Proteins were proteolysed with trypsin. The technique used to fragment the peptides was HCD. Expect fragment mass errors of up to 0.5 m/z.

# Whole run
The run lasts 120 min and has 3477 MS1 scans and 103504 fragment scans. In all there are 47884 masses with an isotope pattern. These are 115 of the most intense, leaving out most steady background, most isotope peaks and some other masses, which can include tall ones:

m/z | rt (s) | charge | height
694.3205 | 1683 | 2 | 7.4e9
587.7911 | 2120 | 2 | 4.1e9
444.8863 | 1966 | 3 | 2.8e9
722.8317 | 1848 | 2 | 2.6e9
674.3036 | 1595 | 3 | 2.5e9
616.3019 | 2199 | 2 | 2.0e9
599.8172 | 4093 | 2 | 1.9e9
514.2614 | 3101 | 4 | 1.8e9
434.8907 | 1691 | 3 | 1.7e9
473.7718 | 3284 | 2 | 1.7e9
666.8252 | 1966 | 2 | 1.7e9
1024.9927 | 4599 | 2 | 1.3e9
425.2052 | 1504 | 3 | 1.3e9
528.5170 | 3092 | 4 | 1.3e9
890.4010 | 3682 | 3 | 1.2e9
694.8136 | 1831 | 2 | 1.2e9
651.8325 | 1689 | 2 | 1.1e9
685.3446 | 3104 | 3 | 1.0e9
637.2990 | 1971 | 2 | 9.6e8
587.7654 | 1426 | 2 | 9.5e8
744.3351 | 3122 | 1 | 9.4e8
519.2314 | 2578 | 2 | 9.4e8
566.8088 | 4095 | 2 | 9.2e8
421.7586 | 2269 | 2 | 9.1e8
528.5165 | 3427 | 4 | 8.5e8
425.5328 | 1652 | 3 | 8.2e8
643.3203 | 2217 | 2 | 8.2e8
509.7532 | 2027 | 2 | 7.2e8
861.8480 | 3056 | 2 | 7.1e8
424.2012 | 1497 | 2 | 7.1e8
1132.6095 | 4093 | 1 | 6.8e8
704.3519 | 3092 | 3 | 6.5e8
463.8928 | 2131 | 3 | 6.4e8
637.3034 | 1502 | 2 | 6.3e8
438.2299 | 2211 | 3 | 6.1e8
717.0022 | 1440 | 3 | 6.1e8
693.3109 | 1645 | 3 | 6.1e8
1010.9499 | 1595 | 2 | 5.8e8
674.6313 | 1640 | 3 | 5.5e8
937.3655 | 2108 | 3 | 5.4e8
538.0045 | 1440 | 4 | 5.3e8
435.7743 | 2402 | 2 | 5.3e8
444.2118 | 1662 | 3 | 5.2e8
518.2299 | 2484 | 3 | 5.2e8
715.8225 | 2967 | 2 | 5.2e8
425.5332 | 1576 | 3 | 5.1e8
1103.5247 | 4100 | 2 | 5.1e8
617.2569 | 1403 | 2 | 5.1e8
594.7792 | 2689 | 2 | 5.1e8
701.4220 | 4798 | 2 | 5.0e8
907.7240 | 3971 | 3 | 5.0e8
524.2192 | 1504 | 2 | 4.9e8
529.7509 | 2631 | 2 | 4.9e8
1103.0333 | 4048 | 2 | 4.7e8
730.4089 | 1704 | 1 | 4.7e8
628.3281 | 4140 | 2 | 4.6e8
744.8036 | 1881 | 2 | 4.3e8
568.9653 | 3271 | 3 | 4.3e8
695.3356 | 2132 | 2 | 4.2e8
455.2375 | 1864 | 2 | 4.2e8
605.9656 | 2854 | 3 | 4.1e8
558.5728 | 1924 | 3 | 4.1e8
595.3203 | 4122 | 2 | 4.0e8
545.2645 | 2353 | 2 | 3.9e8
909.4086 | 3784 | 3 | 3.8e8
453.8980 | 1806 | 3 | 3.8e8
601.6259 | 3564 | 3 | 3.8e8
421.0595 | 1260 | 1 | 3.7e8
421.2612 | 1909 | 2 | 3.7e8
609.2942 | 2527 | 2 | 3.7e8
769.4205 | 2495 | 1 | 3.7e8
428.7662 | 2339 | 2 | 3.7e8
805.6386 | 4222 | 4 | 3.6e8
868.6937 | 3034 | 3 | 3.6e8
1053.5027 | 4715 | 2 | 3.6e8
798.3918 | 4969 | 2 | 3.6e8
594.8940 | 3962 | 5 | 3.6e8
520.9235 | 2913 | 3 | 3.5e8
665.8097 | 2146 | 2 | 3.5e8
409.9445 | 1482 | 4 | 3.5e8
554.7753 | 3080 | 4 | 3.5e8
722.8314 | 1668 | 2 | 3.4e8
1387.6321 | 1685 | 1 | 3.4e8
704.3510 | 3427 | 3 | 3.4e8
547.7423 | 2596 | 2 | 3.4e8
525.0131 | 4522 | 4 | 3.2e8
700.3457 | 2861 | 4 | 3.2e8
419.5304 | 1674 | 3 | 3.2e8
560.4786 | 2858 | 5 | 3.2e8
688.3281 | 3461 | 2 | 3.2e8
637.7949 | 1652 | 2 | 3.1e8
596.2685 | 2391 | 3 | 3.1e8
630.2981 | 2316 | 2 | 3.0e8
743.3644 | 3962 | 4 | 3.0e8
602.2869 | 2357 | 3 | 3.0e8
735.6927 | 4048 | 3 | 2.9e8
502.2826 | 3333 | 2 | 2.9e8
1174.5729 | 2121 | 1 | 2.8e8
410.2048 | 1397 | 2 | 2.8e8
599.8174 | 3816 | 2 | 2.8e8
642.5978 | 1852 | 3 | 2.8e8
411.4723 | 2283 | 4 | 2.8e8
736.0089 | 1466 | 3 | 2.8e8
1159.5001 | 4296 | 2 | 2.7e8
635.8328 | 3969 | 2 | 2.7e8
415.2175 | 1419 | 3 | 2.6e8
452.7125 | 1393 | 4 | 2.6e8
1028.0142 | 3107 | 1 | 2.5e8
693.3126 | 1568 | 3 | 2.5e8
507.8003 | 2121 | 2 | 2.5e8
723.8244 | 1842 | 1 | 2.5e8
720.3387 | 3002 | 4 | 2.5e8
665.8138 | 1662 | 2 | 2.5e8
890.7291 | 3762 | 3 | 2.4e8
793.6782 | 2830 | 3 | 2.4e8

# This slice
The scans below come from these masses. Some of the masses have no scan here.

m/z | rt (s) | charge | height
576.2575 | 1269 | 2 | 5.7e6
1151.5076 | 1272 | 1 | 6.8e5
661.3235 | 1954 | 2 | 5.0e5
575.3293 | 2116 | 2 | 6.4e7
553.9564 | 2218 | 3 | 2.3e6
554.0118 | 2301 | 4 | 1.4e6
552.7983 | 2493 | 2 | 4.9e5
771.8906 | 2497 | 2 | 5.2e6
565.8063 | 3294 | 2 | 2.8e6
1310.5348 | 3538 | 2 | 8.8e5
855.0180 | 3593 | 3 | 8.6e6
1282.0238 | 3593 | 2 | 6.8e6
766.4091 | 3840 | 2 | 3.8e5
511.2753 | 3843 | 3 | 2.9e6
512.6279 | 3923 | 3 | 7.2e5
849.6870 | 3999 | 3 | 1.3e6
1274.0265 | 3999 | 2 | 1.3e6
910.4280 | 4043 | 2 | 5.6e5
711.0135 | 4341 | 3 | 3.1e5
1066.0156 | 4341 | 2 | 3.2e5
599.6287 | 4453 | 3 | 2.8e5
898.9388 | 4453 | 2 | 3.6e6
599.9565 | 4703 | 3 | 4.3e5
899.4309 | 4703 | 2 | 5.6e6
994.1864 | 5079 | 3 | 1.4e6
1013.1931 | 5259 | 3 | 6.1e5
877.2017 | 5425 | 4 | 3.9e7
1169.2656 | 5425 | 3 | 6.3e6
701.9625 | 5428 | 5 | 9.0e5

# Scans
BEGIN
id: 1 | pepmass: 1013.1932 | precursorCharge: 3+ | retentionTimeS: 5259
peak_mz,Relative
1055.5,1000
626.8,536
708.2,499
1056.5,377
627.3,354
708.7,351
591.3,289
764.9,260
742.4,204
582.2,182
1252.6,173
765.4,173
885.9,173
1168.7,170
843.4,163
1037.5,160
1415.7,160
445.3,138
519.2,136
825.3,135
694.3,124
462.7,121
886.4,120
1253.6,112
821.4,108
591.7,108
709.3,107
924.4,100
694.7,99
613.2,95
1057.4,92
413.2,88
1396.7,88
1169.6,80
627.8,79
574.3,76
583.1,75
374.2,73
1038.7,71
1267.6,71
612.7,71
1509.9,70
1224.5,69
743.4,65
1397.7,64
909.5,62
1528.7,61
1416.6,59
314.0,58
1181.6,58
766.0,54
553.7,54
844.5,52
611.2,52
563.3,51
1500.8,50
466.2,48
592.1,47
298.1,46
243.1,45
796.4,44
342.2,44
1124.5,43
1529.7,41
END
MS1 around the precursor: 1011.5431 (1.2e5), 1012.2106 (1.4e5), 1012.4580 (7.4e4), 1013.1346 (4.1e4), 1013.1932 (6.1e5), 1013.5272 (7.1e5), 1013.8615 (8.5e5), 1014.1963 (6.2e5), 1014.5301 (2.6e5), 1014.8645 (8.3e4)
Annotated peaks: {"374.2": "y4", "445.3": "y5 +A", "574.3": "y6 +E", "742.4": "y8 +PA", "843.4": "y9 +T", "1055.5": "y11 +PD", "1168.7": "y12 +I", "1267.6": "y13 +V", "1396.7": "y14 +E", "1509.9": "y15 +I", "466.2": "b3 +H[+57.0215]RD", "613.2": "b4 +F", "825.3": "b6 +PD", "413.2": "b6++", "924.4": "b7 +V", "462.7": "b7++", "1037.5": "b8 +L", "519.2": "b8++", "1124.5": "b9 +S", "1181.6": "b10 +G", "1252.6": "b11 +A", "626.8": "b11++", "1415.7": "b12 +Y", "708.2": "b12++", "1528.7": "b13 +I", "764.9": "b13++", "821.4": "b14++ +I", "885.9": "b15++ +E", "694.3": "b18+++ +VIP", "243.1": "y2-NH3", "1500.8": "a13", "591.3": "b10++ or b15+++", "743.4": "y8 isotope", "844.5": "y9 isotope", "1038.7": "b8 isotope", "1056.5": "y11 isotope", "1169.6": "y12 isotope", "1253.6": "b11 isotope", "1416.6": "b12 isotope", "1529.7": "b13 isotope"}
Top hit: H[+57.0215]RDFPDVLSGAYIIEVIPDTPAEAGGLK 30%; [+57.0215]-HRDFPDVLSGAYIIEVIPDTPAEAGGLK 25%; [+57.0215]-HRDFPDVISGAYIIEVIPDTPAEAGGLK 5%; HRD[+57.0215]FPDVLSGAYIIEVIPDTPAEAGGLK 5%

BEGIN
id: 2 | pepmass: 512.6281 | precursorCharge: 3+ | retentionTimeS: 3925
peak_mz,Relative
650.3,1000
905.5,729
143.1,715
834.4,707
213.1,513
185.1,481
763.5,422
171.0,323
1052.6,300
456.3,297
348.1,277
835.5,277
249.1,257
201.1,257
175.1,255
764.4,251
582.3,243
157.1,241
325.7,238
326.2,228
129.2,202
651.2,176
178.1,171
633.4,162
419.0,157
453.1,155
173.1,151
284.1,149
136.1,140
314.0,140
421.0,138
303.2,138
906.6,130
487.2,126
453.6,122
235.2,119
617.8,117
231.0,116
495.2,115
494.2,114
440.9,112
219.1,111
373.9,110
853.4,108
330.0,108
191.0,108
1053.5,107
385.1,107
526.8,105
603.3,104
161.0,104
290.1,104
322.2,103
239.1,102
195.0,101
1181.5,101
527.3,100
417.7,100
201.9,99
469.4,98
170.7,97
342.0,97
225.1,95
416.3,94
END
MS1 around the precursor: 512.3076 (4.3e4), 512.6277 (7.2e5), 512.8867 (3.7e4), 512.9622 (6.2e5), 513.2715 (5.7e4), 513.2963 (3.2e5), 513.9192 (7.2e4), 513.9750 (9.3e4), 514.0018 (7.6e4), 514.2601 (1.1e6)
Annotated peaks: {"175.1": "y1 +R", "456.3": "y4 +PAL", "650.3": "y6 +HG", "325.7": "y6++", "763.5": "y7 +L", "834.4": "y8 +A", "417.7": "y8++", "905.5": "y9 +A", "453.6": "y9++", "1052.6": "y10 +F", "526.8": "y10++", "171.0": "b2 +VA", "157.1": "y1-H2O", "633.4": "y6-NH3", "143.1": "a2", "651.2": "y6 isotope", "764.4": "y7 isotope", "835.5": "y8 isotope", "906.6": "y9 isotope", "1053.5": "y10 isotope"}
Top hit: VALAEFAALHGPALR 99%

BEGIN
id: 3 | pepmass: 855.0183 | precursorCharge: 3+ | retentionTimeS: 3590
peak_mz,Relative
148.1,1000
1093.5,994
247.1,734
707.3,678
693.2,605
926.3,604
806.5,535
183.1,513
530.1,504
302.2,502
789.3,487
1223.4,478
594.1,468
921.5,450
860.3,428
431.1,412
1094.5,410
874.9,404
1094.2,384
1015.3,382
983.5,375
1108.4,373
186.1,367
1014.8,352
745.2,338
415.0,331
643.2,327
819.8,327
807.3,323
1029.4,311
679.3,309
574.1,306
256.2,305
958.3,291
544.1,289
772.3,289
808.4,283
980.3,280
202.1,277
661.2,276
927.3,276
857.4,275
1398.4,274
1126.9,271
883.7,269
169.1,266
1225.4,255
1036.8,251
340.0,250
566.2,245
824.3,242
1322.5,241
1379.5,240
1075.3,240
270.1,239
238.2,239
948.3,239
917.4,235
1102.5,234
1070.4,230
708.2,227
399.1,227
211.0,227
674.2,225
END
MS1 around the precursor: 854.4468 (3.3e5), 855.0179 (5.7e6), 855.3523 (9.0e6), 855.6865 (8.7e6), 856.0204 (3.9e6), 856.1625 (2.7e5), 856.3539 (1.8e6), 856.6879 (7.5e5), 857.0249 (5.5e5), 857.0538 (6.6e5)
Annotated peaks: {"148.1": "y1 +E", "247.1": "y2 +V", "1075.3": "y18++", "1225.4": "y21++ +PGM[+15.9949]", "211.0": "b2 +LP", "707.3": "b6", "806.5": "b7 +V", "921.5": "b8 +D", "1093.5": "b10 +GD", "883.7": "b15++", "1015.3": "b17++ +FD", "824.3": "b14-H2O++", "874.9": "b15-H2O++", "948.3": "b16-H2O++", "183.1": "a2", "708.2": "b6 isotope", "807.3": "b7 isotope"}
Top hit: LPGM[+15.9949]EYVDGDFQC[+57.0215]HTFDSSNVE 98%

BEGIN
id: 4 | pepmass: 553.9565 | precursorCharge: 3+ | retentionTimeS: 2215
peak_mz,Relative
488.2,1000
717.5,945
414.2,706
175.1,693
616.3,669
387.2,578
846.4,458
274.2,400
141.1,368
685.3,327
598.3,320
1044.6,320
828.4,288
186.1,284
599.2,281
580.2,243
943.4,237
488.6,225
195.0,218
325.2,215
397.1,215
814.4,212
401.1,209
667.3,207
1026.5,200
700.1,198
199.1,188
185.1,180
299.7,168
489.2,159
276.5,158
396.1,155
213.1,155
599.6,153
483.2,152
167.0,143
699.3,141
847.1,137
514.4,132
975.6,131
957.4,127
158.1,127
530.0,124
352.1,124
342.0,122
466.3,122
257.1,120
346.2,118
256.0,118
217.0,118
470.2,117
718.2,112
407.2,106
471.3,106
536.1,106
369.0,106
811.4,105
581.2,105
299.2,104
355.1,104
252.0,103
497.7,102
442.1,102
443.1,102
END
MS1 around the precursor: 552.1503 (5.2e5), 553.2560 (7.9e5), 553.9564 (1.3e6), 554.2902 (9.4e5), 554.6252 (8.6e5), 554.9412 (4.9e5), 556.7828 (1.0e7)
Annotated peaks: {"175.1": "y1 +R", "274.2": "y2 +V", "387.2": "y3 +L", "616.3": "y5 +QT", "717.5": "y6 +T", "846.4": "y7 +E", "975.6": "y8 +E", "186.1": "b1 +[+57.0215]-K", "299.2": "b2 +L", "414.2": "b3 +D", "598.3": "b5 +PS", "299.7": "b5++", "685.3": "b6 +S", "814.4": "b7 +E", "943.4": "b8 +E", "1044.6": "b9 +T", "257.1": "y2-NH3", "667.3": "b6-H2O", "1026.5": "b9-H2O", "158.1": "a1 or y1-NH3", "488.2": "y4 or y8++"}
Top hit: [+57.0215]-KLDPSSEETQTLVR 70%

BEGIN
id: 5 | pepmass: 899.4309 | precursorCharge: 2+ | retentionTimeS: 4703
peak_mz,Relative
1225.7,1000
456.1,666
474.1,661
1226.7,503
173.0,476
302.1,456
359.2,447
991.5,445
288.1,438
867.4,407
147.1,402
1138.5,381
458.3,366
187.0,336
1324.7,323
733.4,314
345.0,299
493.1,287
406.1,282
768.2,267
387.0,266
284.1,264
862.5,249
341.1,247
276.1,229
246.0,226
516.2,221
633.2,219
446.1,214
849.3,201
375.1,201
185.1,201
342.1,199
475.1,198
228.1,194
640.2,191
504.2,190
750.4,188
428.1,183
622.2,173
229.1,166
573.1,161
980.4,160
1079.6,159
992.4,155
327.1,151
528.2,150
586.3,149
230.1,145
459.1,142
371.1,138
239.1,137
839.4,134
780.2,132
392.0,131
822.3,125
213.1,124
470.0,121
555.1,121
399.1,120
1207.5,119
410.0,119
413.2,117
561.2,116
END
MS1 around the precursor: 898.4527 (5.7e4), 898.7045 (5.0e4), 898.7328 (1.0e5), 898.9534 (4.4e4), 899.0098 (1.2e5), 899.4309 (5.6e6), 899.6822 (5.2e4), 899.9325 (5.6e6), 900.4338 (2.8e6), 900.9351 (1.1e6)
Annotated peaks: {"147.1": "y1 +K", "246.0": "y2 +V", "359.2": "y3 +L", "458.3": "y4 +V", "586.3": "y5 +Q", "733.4": "y6 +F", "862.5": "y7 +E", "991.5": "y8 +E", "1138.5": "y9 +F", "1225.7": "y10 +S", "1324.7": "y11 +V", "173.0": "b2 +N[+0.9840]G", "288.1": "b3 +D", "345.0": "b4 +G", "474.1": "b5 +E", "573.1": "b6 +V", "228.1": "y2-H2O", "341.1": "y3-H2O", "1207.5": "y10-H2O", "327.1": "b4-H2O", "456.1": "b5-H2O", "555.1": "b6-H2O", "446.1": "a5", "459.1": "y4 isotope", "475.1": "b5 isotope", "992.4": "y8 isotope", "1226.7": "y10 isotope"}
Top hit: N[+0.9840]GDGEVSFEEFQVLVK 99%

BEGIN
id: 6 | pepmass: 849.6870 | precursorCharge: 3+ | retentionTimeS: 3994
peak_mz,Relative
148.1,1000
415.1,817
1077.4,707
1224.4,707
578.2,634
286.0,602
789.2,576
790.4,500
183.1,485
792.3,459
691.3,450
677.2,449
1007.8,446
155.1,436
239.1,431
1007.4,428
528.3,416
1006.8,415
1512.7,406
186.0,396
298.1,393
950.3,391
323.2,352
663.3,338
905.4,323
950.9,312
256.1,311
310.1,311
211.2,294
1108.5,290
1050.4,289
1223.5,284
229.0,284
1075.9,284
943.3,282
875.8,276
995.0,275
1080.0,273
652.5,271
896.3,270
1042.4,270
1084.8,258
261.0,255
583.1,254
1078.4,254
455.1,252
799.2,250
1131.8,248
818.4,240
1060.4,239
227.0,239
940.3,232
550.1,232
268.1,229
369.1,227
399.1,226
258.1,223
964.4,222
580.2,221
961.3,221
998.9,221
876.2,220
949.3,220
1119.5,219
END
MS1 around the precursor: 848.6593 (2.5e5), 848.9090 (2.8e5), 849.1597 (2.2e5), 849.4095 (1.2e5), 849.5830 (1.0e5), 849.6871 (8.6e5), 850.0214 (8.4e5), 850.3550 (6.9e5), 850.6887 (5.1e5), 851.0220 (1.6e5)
Compared with scan 3, this peptide measures about 15.99 Da lighter. Recurring here: scan 3's b2 and y1. Moved by the same mass, divided by the ion's charge: that scan's b6 to 691.3, b8 to 905.4, b10 to 1077.4, b15++ to 875.8, b17++ to 1007.4.
Annotated peaks: {"148.1": "y1 +E", "211.2": "b2 +LP", "268.1": "b3 +G", "399.1": "b4 +M", "528.3": "b5 +E", "691.3": "b6 +Y", "905.4": "b8 +VD", "1077.4": "b10 +GD", "1224.4": "b11 +F", "677.2": "b12++ +Q", "1512.7": "b13 +C[+57.0215]", "875.8": "b15++ +HT", "949.3": "b16++ +F", "1007.4": "b17++ +D", "1050.4": "b18++ +S", "229.0": "y2-H2O", "940.3": "b16-H2O++", "183.1": "a2", "1078.4": "b10 isotope"}
Top hit: LPGMEYVDGDFQC[+57.0215]HTFDSSNVE 95%

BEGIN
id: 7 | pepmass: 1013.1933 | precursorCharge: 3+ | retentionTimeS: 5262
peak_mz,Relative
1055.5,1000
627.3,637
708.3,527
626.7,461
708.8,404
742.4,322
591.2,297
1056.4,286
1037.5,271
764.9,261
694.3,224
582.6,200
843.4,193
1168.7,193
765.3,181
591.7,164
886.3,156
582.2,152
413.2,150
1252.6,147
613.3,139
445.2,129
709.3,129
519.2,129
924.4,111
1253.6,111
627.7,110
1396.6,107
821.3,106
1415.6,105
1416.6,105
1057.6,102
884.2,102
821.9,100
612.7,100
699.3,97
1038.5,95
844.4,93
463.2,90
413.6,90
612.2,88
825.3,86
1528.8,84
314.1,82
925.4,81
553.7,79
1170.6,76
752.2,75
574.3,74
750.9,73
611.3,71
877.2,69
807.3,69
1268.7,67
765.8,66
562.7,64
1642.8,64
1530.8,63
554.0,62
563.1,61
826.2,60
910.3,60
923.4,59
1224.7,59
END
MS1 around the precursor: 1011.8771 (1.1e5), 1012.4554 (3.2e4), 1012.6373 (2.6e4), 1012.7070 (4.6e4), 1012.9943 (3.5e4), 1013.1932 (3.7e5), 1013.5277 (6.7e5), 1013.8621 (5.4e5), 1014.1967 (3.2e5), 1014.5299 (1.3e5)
Annotated peaks: {"445.2": "y5", "574.3": "y6 +E", "742.4": "y8 +PA", "843.4": "y9 +T", "1055.5": "y11 +PD", "1168.7": "y12 +I", "1396.6": "y14 +EV", "613.3": "b4", "825.3": "b6 +PD", "413.2": "b6++", "924.4": "b7 +V", "463.2": "b7++", "1037.5": "b8 +L", "519.2": "b8++", "562.7": "b9++ +S", "591.7": "b10++ +G", "1252.6": "b11 +A", "626.7": "b11++", "1415.6": "b12 +Y", "708.3": "b12++", "1528.8": "b13 +I", "764.9": "b13++", "821.3": "b14++ +I", "886.3": "b15++ +E", "694.3": "b18+++ +VIP", "807.3": "b6-H2O", "699.3": "y14++ or b12-H2O++", "844.4": "y9 isotope", "925.4": "b7 isotope", "1056.4": "y11 isotope", "1253.6": "b11 isotope", "1416.6": "b12 isotope"}
Top hit: [+57.0215]-HRDFPDVLSGAYIIEVIPDTPAEAGGLK 45%; [+57.0215]-HRDFPDVISGAYIIEVIPDTPAEAGGLK 15%; H[+57.0215]RDFPDVLSGAYIIEVIPDTPAEAGGLK 10%

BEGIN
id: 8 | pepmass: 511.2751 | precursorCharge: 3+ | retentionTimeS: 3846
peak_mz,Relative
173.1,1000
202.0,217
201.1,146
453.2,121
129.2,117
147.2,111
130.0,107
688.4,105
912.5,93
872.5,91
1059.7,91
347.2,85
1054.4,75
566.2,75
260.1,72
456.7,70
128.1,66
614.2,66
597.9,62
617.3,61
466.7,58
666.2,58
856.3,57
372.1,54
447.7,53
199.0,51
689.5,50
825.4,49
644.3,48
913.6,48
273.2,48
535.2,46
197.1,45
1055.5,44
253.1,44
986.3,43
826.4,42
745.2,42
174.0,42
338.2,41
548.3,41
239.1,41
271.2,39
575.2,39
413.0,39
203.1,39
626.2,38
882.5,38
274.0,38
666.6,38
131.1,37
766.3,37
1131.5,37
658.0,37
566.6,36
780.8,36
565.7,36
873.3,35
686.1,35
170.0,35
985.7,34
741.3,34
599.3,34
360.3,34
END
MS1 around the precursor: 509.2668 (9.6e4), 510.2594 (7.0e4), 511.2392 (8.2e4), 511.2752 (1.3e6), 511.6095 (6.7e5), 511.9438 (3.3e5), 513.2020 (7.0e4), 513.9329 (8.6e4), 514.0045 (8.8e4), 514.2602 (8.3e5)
Annotated peaks: {"147.2": "y1 +K", "347.2": "y3 +SL", "575.2": "y5 +DI", "688.4": "y6 +I", "912.5": "y8 +SH", "456.7": "y8++", "1059.7": "y9 +F", "565.7": "y10++ +A", "201.1": "b2 +SI", "129.2": "y1-H2O", "1054.4": "b10-H2O", "173.1": "a2", "689.5": "y6 isotope", "913.6": "y8 isotope"}
Top hit: SISNAFSHIDISLK 99%

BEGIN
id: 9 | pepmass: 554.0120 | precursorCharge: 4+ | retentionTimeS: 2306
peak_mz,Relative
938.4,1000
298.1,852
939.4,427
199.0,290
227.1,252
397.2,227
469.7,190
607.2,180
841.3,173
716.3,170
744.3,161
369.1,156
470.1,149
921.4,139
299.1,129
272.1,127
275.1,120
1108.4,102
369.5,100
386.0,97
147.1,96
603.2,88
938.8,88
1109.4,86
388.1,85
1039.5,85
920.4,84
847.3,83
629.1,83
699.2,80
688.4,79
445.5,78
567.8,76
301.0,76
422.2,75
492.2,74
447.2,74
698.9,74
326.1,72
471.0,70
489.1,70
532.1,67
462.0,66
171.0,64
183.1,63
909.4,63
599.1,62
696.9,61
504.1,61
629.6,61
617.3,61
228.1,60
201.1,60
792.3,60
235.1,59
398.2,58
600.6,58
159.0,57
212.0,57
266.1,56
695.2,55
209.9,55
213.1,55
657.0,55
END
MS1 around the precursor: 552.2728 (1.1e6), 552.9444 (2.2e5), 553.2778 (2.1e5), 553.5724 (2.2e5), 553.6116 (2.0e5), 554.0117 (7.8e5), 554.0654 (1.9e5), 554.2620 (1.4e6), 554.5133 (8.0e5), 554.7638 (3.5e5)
Annotated peaks: {"147.1": "y1 +K", "447.2": "y3 +HY", "607.2": "y4 +C[+57.0215]", "744.3": "y5 +H", "841.3": "y6 +P", "938.4": "y7 +P", "469.7": "y7++", "1108.4": "y9 +AV", "201.1": "b2 +VT", "603.2": "b5 +QC[+57.0215]N", "716.3": "b6 +L", "920.4": "y7-H2O", "921.4": "y7-NH3", "183.1": "b2-H2O", "699.2": "b6-NH3", "629.1": "y15+++ or b11-H2O++", "1109.4": "y9 isotope"}
Top hit: VTQC[+57.0215]NLYPEAVPPHC[+57.0215]HYK 99%

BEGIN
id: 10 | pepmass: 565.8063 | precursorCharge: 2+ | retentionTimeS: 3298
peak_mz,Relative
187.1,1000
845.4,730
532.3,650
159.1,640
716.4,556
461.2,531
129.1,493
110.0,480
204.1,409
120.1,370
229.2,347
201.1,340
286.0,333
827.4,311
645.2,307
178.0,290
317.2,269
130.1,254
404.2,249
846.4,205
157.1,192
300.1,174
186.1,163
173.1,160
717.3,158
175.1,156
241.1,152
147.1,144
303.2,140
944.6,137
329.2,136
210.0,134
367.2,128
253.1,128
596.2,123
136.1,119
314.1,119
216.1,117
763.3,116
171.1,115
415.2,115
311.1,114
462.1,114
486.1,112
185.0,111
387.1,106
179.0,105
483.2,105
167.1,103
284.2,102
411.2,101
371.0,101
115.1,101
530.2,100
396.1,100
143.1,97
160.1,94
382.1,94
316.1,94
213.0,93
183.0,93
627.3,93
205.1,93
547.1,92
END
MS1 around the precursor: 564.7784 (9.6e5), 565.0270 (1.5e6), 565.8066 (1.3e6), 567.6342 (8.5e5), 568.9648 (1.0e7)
Annotated peaks: {"147.1": "y1 +K", "204.1": "y2 +G", "317.2": "y3 +L", "404.2": "y4 +S", "461.2": "y5 +G", "532.3": "y6 +A", "645.2": "y7 +L", "716.4": "y8 +A", "845.4": "y9 +E", "944.6": "y10 +V", "187.1": "b2 +DA", "286.0": "b3 +V", "415.2": "b4 +E", "486.1": "b5 +A", "129.1": "y1-H2O", "186.1": "y2-H2O", "300.1": "y3-NH3", "159.1": "a2", "387.1": "a4 or y4-NH3", "462.1": "y5 isotope", "717.3": "y8 isotope", "846.4": "y9 isotope"}
Top hit: DAVEALAGSLGK 99%

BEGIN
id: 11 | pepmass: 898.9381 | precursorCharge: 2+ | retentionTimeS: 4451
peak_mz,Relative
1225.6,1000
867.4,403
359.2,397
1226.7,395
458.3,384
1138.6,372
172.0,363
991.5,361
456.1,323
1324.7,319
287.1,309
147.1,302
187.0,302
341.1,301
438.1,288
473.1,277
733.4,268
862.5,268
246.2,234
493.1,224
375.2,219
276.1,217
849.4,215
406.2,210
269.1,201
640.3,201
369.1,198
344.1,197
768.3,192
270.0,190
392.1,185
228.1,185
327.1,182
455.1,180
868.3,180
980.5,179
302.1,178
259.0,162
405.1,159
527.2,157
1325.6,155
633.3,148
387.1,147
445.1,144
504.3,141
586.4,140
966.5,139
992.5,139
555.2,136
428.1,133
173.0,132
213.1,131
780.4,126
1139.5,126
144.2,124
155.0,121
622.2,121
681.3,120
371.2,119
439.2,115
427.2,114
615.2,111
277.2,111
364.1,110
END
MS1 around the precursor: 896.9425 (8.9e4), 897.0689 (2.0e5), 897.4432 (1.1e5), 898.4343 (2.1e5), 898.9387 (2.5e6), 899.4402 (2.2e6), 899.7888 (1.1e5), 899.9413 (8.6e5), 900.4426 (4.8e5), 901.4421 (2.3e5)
Compared with scan 5, the neutral mass is about 0.99 Da lighter. The peaks in common include scan 5's y4, y5, y6, y7, y8, y9, y10 and y11.
Annotated peaks: {"147.1": "y1 +K", "246.2": "y2 +V", "359.2": "y3 +L", "458.3": "y4 +V", "586.4": "y5 +Q", "733.4": "y6 +F", "862.5": "y7 +E", "991.5": "y8 +E", "1138.6": "y9 +F", "1225.6": "y10 +S", "1324.7": "y11 +V", "172.0": "b2 +NG", "287.1": "b3 +D", "344.1": "b4 +G", "473.1": "b5 +E", "228.1": "y2-H2O", "155.0": "b2-NH3", "269.1": "b3-H2O", "327.1": "b4-NH3", "455.1": "b5-H2O", "456.1": "b5-NH3", "555.2": "b6-NH3", "259.0": "a3", "445.1": "a5", "992.5": "y8 isotope", "1139.5": "y9 isotope", "1226.7": "y10 isotope", "1325.6": "y11 isotope"}
Top hit: NGDGEVSFEEFQVLVK 99%

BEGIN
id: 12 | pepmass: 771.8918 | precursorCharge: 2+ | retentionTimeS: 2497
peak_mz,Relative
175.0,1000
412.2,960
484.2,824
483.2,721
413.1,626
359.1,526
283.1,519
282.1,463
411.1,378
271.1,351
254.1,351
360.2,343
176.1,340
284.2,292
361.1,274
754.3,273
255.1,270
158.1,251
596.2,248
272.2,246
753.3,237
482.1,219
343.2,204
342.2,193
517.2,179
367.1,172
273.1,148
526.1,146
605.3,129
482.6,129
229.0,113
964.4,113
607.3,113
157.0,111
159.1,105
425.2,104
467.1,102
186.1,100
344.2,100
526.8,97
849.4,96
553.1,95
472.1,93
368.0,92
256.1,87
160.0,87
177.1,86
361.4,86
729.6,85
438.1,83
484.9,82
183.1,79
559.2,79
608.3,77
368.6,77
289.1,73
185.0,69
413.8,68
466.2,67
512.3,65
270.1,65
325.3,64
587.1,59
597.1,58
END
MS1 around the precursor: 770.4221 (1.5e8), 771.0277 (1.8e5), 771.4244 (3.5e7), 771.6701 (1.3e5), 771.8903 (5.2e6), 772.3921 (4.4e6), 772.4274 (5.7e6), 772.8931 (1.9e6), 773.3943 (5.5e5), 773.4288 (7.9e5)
Annotated peaks: {"270.1": "b2 +IR", "607.3": "b5 +ISH", "849.4": "b7 +EL", "964.4": "b8 +D"}
Top hit: IRISHELDSASSEV 45%

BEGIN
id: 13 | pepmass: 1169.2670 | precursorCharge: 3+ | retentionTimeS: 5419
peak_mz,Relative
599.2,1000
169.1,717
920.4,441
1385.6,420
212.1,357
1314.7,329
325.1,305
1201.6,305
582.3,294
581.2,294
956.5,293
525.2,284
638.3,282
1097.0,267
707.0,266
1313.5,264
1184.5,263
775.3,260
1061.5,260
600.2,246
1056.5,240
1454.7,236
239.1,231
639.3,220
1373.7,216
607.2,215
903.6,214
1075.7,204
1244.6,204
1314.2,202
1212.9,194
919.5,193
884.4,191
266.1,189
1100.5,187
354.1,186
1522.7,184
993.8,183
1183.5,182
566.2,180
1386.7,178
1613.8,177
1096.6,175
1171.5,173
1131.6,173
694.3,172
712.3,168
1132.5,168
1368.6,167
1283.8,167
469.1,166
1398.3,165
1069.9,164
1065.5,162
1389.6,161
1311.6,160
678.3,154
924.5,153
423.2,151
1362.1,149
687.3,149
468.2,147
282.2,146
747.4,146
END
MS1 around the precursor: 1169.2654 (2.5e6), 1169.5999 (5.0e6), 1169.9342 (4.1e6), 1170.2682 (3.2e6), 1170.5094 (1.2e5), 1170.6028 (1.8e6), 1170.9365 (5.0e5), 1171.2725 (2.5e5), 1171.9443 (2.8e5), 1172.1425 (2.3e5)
Annotated peaks: {"599.2": "y5", "712.3": "y6 +I", "1100.5": "y10", "1201.6": "y11 +T", "1314.7": "y12 +L", "1385.6": "y13 +A", "1522.7": "y14 +H", "924.5": "y25+++", "1075.7": "y29+++", "169.1": "b2 +AP", "282.2": "b3 +L", "919.5": "b9", "1056.5": "b10 +H", "1283.8": "b12 +QV", "707.0": "b13++ +E", "1061.5": "b19++", "1097.0": "b20++ +A", "1311.6": "b24++", "1362.1": "b25++ +T", "1454.7": "b27++ +AI", "581.2": "y5-H2O", "582.3": "y5-NH3", "694.3": "y6-H2O", "1183.5": "y11-H2O", "1368.6": "y13-NH3", "884.4": "y8 or b16++", "1184.5": "y11-NH3 or b11", "600.2": "y5 isotope", "1386.7": "y13 isotope"}
Top hit: APLPNLEALHQVEIELSEHALTTDTAIHTDNL 99%

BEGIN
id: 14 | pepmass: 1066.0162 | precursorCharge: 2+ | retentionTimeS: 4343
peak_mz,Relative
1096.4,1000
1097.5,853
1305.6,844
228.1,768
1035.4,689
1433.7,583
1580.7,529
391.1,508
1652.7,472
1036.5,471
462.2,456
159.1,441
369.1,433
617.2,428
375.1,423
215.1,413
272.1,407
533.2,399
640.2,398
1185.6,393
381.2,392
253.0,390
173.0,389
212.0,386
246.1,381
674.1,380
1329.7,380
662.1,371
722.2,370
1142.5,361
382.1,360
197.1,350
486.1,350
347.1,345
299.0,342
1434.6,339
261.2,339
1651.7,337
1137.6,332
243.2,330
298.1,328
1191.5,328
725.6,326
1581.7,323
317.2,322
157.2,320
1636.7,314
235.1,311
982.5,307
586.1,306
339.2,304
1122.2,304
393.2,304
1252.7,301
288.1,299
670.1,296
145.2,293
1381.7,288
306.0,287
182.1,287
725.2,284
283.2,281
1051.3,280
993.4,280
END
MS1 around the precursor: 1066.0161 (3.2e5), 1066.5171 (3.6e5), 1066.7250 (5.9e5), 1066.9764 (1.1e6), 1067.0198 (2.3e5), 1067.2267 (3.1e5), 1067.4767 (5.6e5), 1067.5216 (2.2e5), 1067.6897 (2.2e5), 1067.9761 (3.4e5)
Annotated peaks: {"182.1": "y1 +Y", "253.0": "y2 +A", "1035.4": "y9", "1191.5": "y10 +R", "1305.6": "y11 +N", "1433.7": "y12 +Q", "1580.7": "y13 +F", "1651.7": "y14 +A", "246.1": "b3 +SSA", "1096.4": "b10", "235.1": "y2-H2O", "228.1": "b3-H2O", "391.1": "b4-H2O", "462.2": "b5-H2O", "533.2": "b6-H2O", "381.2": "a4", "159.1": "Imm-W", "1036.5": "y9 isotope", "1097.5": "b10 isotope", "1434.6": "y12 isotope", "1581.7": "y13 isotope"}
Top hit: SSAYAAFQNRPPSTWLTAY 98%

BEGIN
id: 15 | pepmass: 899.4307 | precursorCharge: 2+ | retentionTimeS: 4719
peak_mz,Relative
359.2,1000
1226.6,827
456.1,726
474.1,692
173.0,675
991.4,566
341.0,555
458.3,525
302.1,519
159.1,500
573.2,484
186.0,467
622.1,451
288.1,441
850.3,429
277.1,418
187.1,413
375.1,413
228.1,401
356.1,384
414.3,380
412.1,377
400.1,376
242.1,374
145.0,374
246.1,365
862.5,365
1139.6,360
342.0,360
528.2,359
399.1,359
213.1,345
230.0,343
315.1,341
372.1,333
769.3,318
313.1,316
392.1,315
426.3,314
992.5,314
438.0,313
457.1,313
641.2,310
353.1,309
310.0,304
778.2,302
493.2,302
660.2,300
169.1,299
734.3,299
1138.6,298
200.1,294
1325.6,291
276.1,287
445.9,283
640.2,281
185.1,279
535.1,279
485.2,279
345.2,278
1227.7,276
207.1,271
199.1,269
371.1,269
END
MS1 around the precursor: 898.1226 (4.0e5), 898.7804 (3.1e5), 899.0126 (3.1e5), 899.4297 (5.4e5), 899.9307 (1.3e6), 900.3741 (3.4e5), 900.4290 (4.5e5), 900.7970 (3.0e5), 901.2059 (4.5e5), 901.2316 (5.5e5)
Same precursor as scan 5 and at about the same time. The peaks in common include scan 5's b5, b6, y2, y3, y4, y7, y8 and y9.
Annotated peaks: {"246.1": "y2 +VK", "359.2": "y3 +L", "458.3": "y4 +V", "862.5": "y7 +EFQ", "991.4": "y8 +E", "1138.6": "y9 +F", "173.0": "b2 +N[+0.9840]G", "288.1": "b3 +D", "345.2": "b4 +G", "474.1": "b5 +E", "573.2": "b6 +V", "660.2": "b7 +S", "228.1": "y2-H2O", "145.0": "a2", "992.5": "y8 isotope"}
Top hit: N[+0.9840]GDGEVSFEEFQVLVK 98%

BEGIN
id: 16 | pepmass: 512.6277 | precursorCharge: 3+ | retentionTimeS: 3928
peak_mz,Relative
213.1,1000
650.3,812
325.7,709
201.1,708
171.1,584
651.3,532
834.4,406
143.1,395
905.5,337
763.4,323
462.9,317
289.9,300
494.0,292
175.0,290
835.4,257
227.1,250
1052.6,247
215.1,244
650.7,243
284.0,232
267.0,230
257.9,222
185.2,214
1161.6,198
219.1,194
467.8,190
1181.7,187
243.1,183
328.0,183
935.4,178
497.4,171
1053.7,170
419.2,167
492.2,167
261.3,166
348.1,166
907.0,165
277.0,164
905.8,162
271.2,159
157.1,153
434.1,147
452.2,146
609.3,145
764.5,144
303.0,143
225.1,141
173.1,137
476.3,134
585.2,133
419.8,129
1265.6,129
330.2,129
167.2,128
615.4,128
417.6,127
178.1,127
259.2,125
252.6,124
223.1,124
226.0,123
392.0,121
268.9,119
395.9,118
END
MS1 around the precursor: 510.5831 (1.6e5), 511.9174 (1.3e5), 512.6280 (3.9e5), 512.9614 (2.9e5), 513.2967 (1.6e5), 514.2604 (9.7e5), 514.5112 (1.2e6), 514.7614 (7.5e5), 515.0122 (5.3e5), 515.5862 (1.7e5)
The same precursor as scan 2 and at about the same time. Shared peaks include scan 2's y1, y6, y6++, y7, y8, y8++, y9 and y10.
Annotated peaks: {"175.0": "y1 +R", "650.3": "y6", "325.7": "y6++", "763.4": "y7 +L", "834.4": "y8 +A", "417.6": "y8++", "905.5": "y9 +A", "1052.6": "y10 +F", "1181.7": "y11 +E", "171.1": "b2 +VA", "284.0": "b3 +L", "157.1": "y1-H2O", "143.1": "a2", "764.5": "y7 isotope", "835.4": "y8 isotope", "1053.7": "y10 isotope"}
Top hit: VALAEFAALHGPALR 99%

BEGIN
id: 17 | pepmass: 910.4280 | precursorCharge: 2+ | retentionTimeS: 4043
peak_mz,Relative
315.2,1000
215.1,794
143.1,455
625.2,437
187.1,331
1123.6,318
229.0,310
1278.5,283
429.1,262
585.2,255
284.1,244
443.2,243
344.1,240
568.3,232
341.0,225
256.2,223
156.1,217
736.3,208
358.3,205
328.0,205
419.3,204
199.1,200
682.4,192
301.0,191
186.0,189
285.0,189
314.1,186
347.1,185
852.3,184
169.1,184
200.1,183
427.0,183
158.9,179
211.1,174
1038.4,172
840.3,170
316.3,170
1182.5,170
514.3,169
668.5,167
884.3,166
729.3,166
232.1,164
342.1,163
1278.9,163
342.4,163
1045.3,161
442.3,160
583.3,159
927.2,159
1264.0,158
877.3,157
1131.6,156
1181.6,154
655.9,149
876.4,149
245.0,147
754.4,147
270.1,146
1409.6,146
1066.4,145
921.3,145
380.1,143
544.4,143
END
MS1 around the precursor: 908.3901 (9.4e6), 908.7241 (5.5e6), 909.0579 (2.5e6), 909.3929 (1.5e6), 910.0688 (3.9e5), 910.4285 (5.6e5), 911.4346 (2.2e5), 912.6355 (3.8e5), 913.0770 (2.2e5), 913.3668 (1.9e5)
Annotated peaks: {"156.1": "y1 +H", "568.3": "y4 +PEW", "625.2": "y5 +G", "852.3": "y7 +VQ", "1066.4": "y9 +VD", "1181.6": "y10 +D", "1278.5": "y11 +P", "215.1": "b2 +VD", "328.0": "b3 +I", "443.2": "b4 +D", "754.4": "b7 +VPD", "187.1": "a2", "514.3": "a5", "736.3": "b7-H2O or y6-NH3", "158.9": "Imm-W"}
Top hit: VDIDVPDVDVQGPEWH 99%

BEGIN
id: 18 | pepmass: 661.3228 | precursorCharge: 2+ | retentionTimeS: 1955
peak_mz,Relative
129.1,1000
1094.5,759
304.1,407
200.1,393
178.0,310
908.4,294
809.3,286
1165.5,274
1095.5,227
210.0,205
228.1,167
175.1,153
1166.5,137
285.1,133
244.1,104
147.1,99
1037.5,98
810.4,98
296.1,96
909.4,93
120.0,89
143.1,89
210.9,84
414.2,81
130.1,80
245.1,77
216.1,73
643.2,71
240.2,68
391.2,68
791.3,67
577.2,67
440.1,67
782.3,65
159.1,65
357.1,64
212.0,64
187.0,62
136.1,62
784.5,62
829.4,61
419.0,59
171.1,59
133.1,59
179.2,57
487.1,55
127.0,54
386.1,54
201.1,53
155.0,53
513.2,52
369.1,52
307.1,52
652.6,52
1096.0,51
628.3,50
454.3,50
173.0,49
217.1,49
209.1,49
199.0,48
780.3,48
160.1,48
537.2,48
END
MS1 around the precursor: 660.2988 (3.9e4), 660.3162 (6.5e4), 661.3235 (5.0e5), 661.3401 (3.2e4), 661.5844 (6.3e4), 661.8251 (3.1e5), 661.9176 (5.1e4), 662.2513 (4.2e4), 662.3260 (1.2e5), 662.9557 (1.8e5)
Annotated peaks: {"175.1": "y1 +R", "304.1": "y2 +E", "419.0": "y3 +D", "809.3": "y6 +YQV", "908.4": "y7 +V", "1037.5": "y8 +E", "1094.5": "y9 +G", "1165.5": "y10 +A", "228.1": "b2 +[+57.0215]-VA", "285.1": "b3 +G", "414.2": "b4 +E", "513.2": "b5 +V", "628.3": "y5-H2O", "791.3": "y6-H2O", "210.0": "b2-H2O", "129.1": "a1", "200.1": "a2", "386.1": "a4", "136.1": "Imm-Y", "810.4": "y6 isotope", "909.4": "y7 isotope", "1095.5": "y9 isotope", "1166.5": "y10 isotope"}
Top hit: [+57.0215]-VAGEVYQVDER 80%

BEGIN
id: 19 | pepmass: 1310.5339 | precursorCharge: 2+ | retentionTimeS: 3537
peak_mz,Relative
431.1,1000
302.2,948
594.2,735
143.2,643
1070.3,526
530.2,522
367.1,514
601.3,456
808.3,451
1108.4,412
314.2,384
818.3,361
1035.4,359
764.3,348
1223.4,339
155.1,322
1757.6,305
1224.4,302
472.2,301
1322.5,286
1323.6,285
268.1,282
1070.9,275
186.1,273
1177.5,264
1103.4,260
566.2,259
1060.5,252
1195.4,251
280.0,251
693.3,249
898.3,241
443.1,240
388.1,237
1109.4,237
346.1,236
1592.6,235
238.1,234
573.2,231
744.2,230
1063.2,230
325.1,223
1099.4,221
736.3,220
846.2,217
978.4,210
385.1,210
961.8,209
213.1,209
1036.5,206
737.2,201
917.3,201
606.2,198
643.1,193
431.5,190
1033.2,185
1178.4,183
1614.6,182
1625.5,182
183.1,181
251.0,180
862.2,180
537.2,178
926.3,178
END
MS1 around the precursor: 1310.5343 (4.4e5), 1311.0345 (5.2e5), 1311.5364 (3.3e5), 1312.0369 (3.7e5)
Compared with scan 3, the neutral mass is about 57.02 Da heavier. Shifted by that mass: that scan's b2 to 268.1, b6 to 764.3, b8 to 978.4.
Annotated peaks: {"898.3": "y8", "1195.4": "y10 +C[+57.0215]H", "1757.6": "y15", "268.1": "b2 +[+57.0215]-LP", "325.1": "b3 +G", "472.2": "b4 +M[+15.9949]", "601.3": "b5 +E", "764.3": "b6 +Y", "978.4": "b8 +VD", "1625.5": "y14-NH3", "143.2": "a1", "573.2": "a5", "736.3": "a6", "1035.4": "y9 or b9", "1177.5": "y10-H2O or y20++"}
Top hit: [+57.0215]-LPGM[+15.9949]EYVDGDFQC[+57.0215]HTFDSSNVE 70%

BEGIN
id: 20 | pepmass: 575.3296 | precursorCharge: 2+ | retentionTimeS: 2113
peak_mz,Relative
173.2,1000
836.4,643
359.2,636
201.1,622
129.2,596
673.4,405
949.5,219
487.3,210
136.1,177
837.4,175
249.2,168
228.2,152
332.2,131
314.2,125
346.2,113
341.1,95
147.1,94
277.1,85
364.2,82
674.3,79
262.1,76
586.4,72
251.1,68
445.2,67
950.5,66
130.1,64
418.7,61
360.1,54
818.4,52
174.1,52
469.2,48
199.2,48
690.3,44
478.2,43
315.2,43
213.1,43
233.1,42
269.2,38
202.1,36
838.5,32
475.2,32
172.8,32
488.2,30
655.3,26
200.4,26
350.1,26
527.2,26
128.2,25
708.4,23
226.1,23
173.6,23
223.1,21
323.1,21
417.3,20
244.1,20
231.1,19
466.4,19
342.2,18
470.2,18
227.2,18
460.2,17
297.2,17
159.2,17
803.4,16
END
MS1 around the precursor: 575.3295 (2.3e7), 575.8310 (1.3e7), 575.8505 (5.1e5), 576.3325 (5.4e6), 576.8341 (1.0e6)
Annotated peaks: {"147.1": "y1 +K", "262.1": "y2 +D", "359.2": "y3 +P", "487.3": "y4 +K", "586.4": "y5 +V", "673.4": "y6 +S", "836.4": "y7 +Y", "418.7": "y7++", "949.5": "y8 +I", "475.2": "y8++", "201.1": "b2 +SL", "314.2": "b3 +I", "129.2": "y1-H2O", "244.1": "y2-H2O", "341.1": "y3-H2O", "469.2": "y4-H2O", "655.3": "y6-H2O", "818.4": "y7-H2O", "173.2": "a2", "136.1": "Imm-Y", "360.1": "y3 isotope", "488.2": "y4 isotope", "674.3": "y6 isotope", "837.4": "y7 isotope", "950.5": "y8 isotope"}
Top hit: SLIYSVKPDK 99%

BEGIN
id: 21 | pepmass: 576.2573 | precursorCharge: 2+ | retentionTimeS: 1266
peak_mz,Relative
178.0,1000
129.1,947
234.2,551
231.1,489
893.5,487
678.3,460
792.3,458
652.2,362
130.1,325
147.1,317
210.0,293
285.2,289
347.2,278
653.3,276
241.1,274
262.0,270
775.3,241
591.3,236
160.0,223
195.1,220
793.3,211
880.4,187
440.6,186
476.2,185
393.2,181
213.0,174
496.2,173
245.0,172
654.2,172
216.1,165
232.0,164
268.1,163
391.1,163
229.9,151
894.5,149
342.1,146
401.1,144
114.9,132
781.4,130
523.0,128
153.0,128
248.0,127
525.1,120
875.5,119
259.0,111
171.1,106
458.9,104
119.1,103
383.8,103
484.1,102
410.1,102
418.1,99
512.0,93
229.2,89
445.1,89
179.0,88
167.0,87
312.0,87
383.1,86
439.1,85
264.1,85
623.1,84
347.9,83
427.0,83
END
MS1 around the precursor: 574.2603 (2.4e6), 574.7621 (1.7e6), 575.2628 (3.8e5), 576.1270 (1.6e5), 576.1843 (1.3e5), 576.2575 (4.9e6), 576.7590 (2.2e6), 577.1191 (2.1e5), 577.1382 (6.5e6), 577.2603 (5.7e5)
Annotated peaks: {"147.1": "y1 +K", "234.2": "y2 +S", "347.2": "y3 +L", "476.2": "y4 +E", "591.3": "y5 +D", "678.3": "y6 +S", "792.3": "y7 +N", "893.5": "y8 +T", "259.0": "b2 +EE", "129.1": "y1-H2O", "216.1": "y2-H2O", "775.3": "y7-NH3", "241.1": "b2-H2O", "342.1": "b3-H2O", "231.1": "a2", "793.3": "y7 isotope", "894.5": "y8 isotope"}
Top hit: EETNSDELSK 99%

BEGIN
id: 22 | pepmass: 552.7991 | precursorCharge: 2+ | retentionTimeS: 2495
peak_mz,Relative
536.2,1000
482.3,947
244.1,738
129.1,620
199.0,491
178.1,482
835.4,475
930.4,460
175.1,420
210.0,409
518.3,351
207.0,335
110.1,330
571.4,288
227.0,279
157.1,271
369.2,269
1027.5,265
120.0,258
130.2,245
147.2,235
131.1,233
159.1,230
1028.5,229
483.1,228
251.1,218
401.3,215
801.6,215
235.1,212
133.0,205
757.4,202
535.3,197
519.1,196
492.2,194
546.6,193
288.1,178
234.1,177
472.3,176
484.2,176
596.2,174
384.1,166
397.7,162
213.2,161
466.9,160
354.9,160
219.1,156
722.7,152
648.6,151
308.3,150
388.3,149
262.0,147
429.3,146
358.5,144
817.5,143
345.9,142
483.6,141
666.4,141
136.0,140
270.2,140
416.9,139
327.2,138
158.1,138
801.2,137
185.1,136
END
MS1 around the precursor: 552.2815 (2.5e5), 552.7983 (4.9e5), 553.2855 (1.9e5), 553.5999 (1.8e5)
Annotated peaks: {"288.1": "y2 +IR", "401.3": "y3 +L", "472.3": "y4 +A", "571.4": "y5 +V", "817.5": "b8", "270.2": "y2-H2O", "157.1": "b2-H2O or y1-H2O", "175.1": "y1 or b2", "930.4": "y8 or b9"}
Top hit: SSETEVALIR 90%

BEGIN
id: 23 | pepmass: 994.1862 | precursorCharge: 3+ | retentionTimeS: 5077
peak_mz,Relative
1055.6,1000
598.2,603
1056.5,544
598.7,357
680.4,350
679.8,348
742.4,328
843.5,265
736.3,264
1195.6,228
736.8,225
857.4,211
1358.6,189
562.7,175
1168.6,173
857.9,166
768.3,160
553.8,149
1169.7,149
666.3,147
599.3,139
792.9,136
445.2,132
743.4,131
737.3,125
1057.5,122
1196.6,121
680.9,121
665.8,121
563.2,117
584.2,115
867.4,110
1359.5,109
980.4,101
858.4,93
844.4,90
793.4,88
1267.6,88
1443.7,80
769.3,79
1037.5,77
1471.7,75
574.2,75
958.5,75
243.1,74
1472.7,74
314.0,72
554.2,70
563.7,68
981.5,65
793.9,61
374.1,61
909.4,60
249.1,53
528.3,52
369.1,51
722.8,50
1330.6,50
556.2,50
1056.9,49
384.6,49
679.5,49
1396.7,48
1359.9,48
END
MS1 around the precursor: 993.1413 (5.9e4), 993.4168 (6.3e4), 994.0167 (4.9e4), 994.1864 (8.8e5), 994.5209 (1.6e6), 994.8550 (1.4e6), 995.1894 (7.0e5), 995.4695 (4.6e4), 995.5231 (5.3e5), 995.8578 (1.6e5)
Annotated peaks: {"374.1": "y4", "445.2": "y5 +A", "574.2": "y6 +E", "742.4": "y8 +PA", "843.5": "y9 +T", "958.5": "y10 +D", "1055.6": "y11 +P", "1168.6": "y12 +I", "1267.6": "y13 +V", "1396.7": "y14 +E", "556.2": "b4", "768.3": "b6 +PD", "384.6": "b6++", "867.4": "b7 +V", "980.4": "b8 +L", "562.7": "b10++ +SG", "1195.6": "b11 +A", "598.2": "b11++", "1358.6": "b12 +Y", "679.8": "b12++", "1471.7": "b13 +I", "736.3": "b13++", "792.9": "b14++ +I", "857.4": "b15++ +E", "243.1": "y2-NH3", "1037.5": "y11-H2O", "1330.6": "a12", "1443.7": "a13", "743.4": "y8 isotope", "769.3": "b6 isotope", "844.4": "y9 isotope", "981.5": "b8 isotope", "1056.5": "y11 isotope", "1169.7": "y12 isotope", "1196.6": "b11 isotope", "1359.5": "b12 isotope", "1472.7": "b13 isotope"}
Top hit: HRDFPDVLSGAYIIEVIPDTPAEAGGLK 65%; HRDFPDVISGAYIIEVIPDTPAEAGGLK 35%
The I/L forms fit the peaks equally well.

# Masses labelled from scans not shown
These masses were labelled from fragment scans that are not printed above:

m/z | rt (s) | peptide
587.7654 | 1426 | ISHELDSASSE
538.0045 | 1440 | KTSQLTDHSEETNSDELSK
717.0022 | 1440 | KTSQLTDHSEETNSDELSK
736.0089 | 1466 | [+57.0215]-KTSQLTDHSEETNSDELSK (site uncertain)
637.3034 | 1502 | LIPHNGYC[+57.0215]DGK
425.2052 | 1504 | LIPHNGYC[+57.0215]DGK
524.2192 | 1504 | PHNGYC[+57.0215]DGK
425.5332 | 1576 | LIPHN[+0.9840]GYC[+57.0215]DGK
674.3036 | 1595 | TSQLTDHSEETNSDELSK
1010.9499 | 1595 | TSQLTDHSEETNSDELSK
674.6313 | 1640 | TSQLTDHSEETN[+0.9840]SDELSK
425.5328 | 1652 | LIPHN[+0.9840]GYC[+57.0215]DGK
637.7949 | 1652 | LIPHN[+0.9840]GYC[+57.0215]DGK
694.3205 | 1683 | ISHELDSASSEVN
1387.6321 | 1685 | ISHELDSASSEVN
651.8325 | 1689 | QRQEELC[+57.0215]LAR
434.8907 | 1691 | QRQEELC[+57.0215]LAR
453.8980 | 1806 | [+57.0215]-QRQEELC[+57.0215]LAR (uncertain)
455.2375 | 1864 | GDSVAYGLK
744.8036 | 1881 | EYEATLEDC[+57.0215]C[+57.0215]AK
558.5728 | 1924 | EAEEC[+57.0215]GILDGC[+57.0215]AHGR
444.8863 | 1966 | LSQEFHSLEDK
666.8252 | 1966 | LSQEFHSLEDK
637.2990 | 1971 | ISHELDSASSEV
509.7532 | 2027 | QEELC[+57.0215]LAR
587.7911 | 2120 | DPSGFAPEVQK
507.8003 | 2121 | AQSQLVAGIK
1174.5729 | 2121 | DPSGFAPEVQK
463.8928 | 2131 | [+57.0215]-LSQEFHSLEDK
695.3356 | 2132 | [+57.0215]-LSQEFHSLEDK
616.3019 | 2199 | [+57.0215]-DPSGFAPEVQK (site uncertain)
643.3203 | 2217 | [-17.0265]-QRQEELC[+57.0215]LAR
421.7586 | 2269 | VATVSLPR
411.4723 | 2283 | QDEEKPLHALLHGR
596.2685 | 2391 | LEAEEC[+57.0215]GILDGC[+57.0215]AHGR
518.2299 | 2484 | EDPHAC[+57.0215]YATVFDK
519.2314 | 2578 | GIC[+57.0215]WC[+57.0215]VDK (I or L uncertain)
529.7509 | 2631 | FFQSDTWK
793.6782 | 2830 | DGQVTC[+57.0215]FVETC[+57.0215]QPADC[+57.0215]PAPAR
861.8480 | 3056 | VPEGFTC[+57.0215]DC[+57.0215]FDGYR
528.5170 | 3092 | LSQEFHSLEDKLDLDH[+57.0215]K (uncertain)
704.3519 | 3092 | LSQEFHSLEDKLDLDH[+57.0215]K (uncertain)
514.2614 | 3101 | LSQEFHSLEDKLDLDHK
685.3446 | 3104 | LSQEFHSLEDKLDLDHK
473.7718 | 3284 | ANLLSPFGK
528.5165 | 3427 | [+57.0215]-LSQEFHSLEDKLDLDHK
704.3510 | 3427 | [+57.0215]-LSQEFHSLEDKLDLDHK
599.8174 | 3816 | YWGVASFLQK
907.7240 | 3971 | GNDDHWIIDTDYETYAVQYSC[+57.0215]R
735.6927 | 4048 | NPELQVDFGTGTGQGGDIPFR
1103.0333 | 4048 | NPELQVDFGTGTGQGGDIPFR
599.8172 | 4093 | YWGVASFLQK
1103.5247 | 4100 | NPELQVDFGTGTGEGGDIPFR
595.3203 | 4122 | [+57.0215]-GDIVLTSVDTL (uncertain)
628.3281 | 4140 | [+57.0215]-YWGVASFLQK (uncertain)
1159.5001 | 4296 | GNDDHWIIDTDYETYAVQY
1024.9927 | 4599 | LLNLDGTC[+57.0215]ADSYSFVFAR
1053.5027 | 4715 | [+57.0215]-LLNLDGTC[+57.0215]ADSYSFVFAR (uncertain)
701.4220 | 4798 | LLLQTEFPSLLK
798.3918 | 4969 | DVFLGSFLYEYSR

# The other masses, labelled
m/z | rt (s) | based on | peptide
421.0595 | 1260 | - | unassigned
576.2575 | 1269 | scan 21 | EETNSDELSK
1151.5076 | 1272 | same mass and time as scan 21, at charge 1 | EETNSDELSK
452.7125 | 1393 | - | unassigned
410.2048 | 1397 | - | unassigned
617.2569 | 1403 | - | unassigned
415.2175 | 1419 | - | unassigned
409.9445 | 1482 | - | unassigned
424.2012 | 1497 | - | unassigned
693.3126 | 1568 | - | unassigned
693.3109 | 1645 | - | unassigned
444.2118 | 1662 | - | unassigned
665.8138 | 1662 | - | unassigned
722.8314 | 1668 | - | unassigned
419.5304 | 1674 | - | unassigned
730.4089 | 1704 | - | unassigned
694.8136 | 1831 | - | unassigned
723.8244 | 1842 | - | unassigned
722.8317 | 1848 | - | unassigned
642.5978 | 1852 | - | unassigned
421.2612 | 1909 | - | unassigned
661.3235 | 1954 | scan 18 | [+57.0215]-VAGEVYQVDER (uncertain)
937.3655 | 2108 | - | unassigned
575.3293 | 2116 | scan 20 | SLIYSVKPDK
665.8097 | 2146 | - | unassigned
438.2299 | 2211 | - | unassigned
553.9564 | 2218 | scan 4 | [+57.0215]-KLDPSSEETQTLVR (uncertain)
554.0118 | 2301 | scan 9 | VTQC[+57.0215]NLYPEAVPPHC[+57.0215]HYK
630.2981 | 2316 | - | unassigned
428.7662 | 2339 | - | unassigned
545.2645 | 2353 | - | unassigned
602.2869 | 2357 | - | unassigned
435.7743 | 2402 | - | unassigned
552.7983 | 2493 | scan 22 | SSETEVALIR
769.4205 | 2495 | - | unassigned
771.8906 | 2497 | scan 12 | IRISHELDSASSEV (only a guess)
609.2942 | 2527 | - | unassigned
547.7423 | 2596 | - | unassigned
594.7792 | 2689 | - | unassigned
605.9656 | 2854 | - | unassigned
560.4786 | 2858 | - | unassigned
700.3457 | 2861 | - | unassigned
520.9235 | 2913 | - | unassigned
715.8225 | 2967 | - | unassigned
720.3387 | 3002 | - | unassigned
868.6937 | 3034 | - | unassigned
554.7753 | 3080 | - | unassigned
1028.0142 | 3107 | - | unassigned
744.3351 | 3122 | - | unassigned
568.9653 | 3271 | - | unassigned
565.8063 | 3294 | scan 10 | DAVEALAGSLGK
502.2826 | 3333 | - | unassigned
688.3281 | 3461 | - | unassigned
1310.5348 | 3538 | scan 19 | [+57.0215]-LPGM[+15.9949]EYVDGDFQC[+57.0215]HTFDSSNVE (uncertain)
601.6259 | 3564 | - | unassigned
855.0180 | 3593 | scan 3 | LPGM[+15.9949]EYVDGDFQC[+57.0215]HTFDSSNVE
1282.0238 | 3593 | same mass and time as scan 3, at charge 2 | LPGM[+15.9949]EYVDGDFQC[+57.0215]HTFDSSNVE
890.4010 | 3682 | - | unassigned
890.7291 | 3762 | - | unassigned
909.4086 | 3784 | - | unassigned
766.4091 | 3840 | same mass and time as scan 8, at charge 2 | SISNAFSHIDISLK
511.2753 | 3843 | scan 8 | SISNAFSHIDISLK
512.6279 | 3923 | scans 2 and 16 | VALAEFAALHGPALR
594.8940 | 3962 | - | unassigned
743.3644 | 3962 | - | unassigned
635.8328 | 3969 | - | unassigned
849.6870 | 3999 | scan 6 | LPGMEYVDGDFQC[+57.0215]HTFDSSNVE
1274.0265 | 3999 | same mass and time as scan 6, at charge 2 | LPGMEYVDGDFQC[+57.0215]HTFDSSNVE
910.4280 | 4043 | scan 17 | VDIDVPDVDVQGPEWH
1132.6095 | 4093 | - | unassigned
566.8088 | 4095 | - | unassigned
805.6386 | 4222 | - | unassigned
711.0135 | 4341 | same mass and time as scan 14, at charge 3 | SSAYAAFQNRPPSTWLTAY
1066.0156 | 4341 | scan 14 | SSAYAAFQNRPPSTWLTAY
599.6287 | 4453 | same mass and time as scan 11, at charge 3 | NGDGEVSFEEFQVLVK
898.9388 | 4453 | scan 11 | NGDGEVSFEEFQVLVK
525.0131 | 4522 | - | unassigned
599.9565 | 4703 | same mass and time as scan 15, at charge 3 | N[+0.9840]GDGEVSFEEFQVLVK
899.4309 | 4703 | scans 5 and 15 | N[+0.9840]GDGEVSFEEFQVLVK
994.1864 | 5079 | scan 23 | HRDFPDVLSGAYIIEVIPDTPAEAGGLK (I or L uncertain)
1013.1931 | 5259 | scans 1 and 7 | [+57.0215]-HRDFPDVLSGAYIIEVIPDTPAEAGGLK (only a guess)
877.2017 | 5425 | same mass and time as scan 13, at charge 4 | APLPNLEALHQVEIELSEHALTTDTAIHTDNL
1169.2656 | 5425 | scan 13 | APLPNLEALHQVEIELSEHALTTDTAIHTDNL
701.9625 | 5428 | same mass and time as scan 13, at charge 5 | APLPNLEALHQVEIELSEHALTTDTAIHTDNL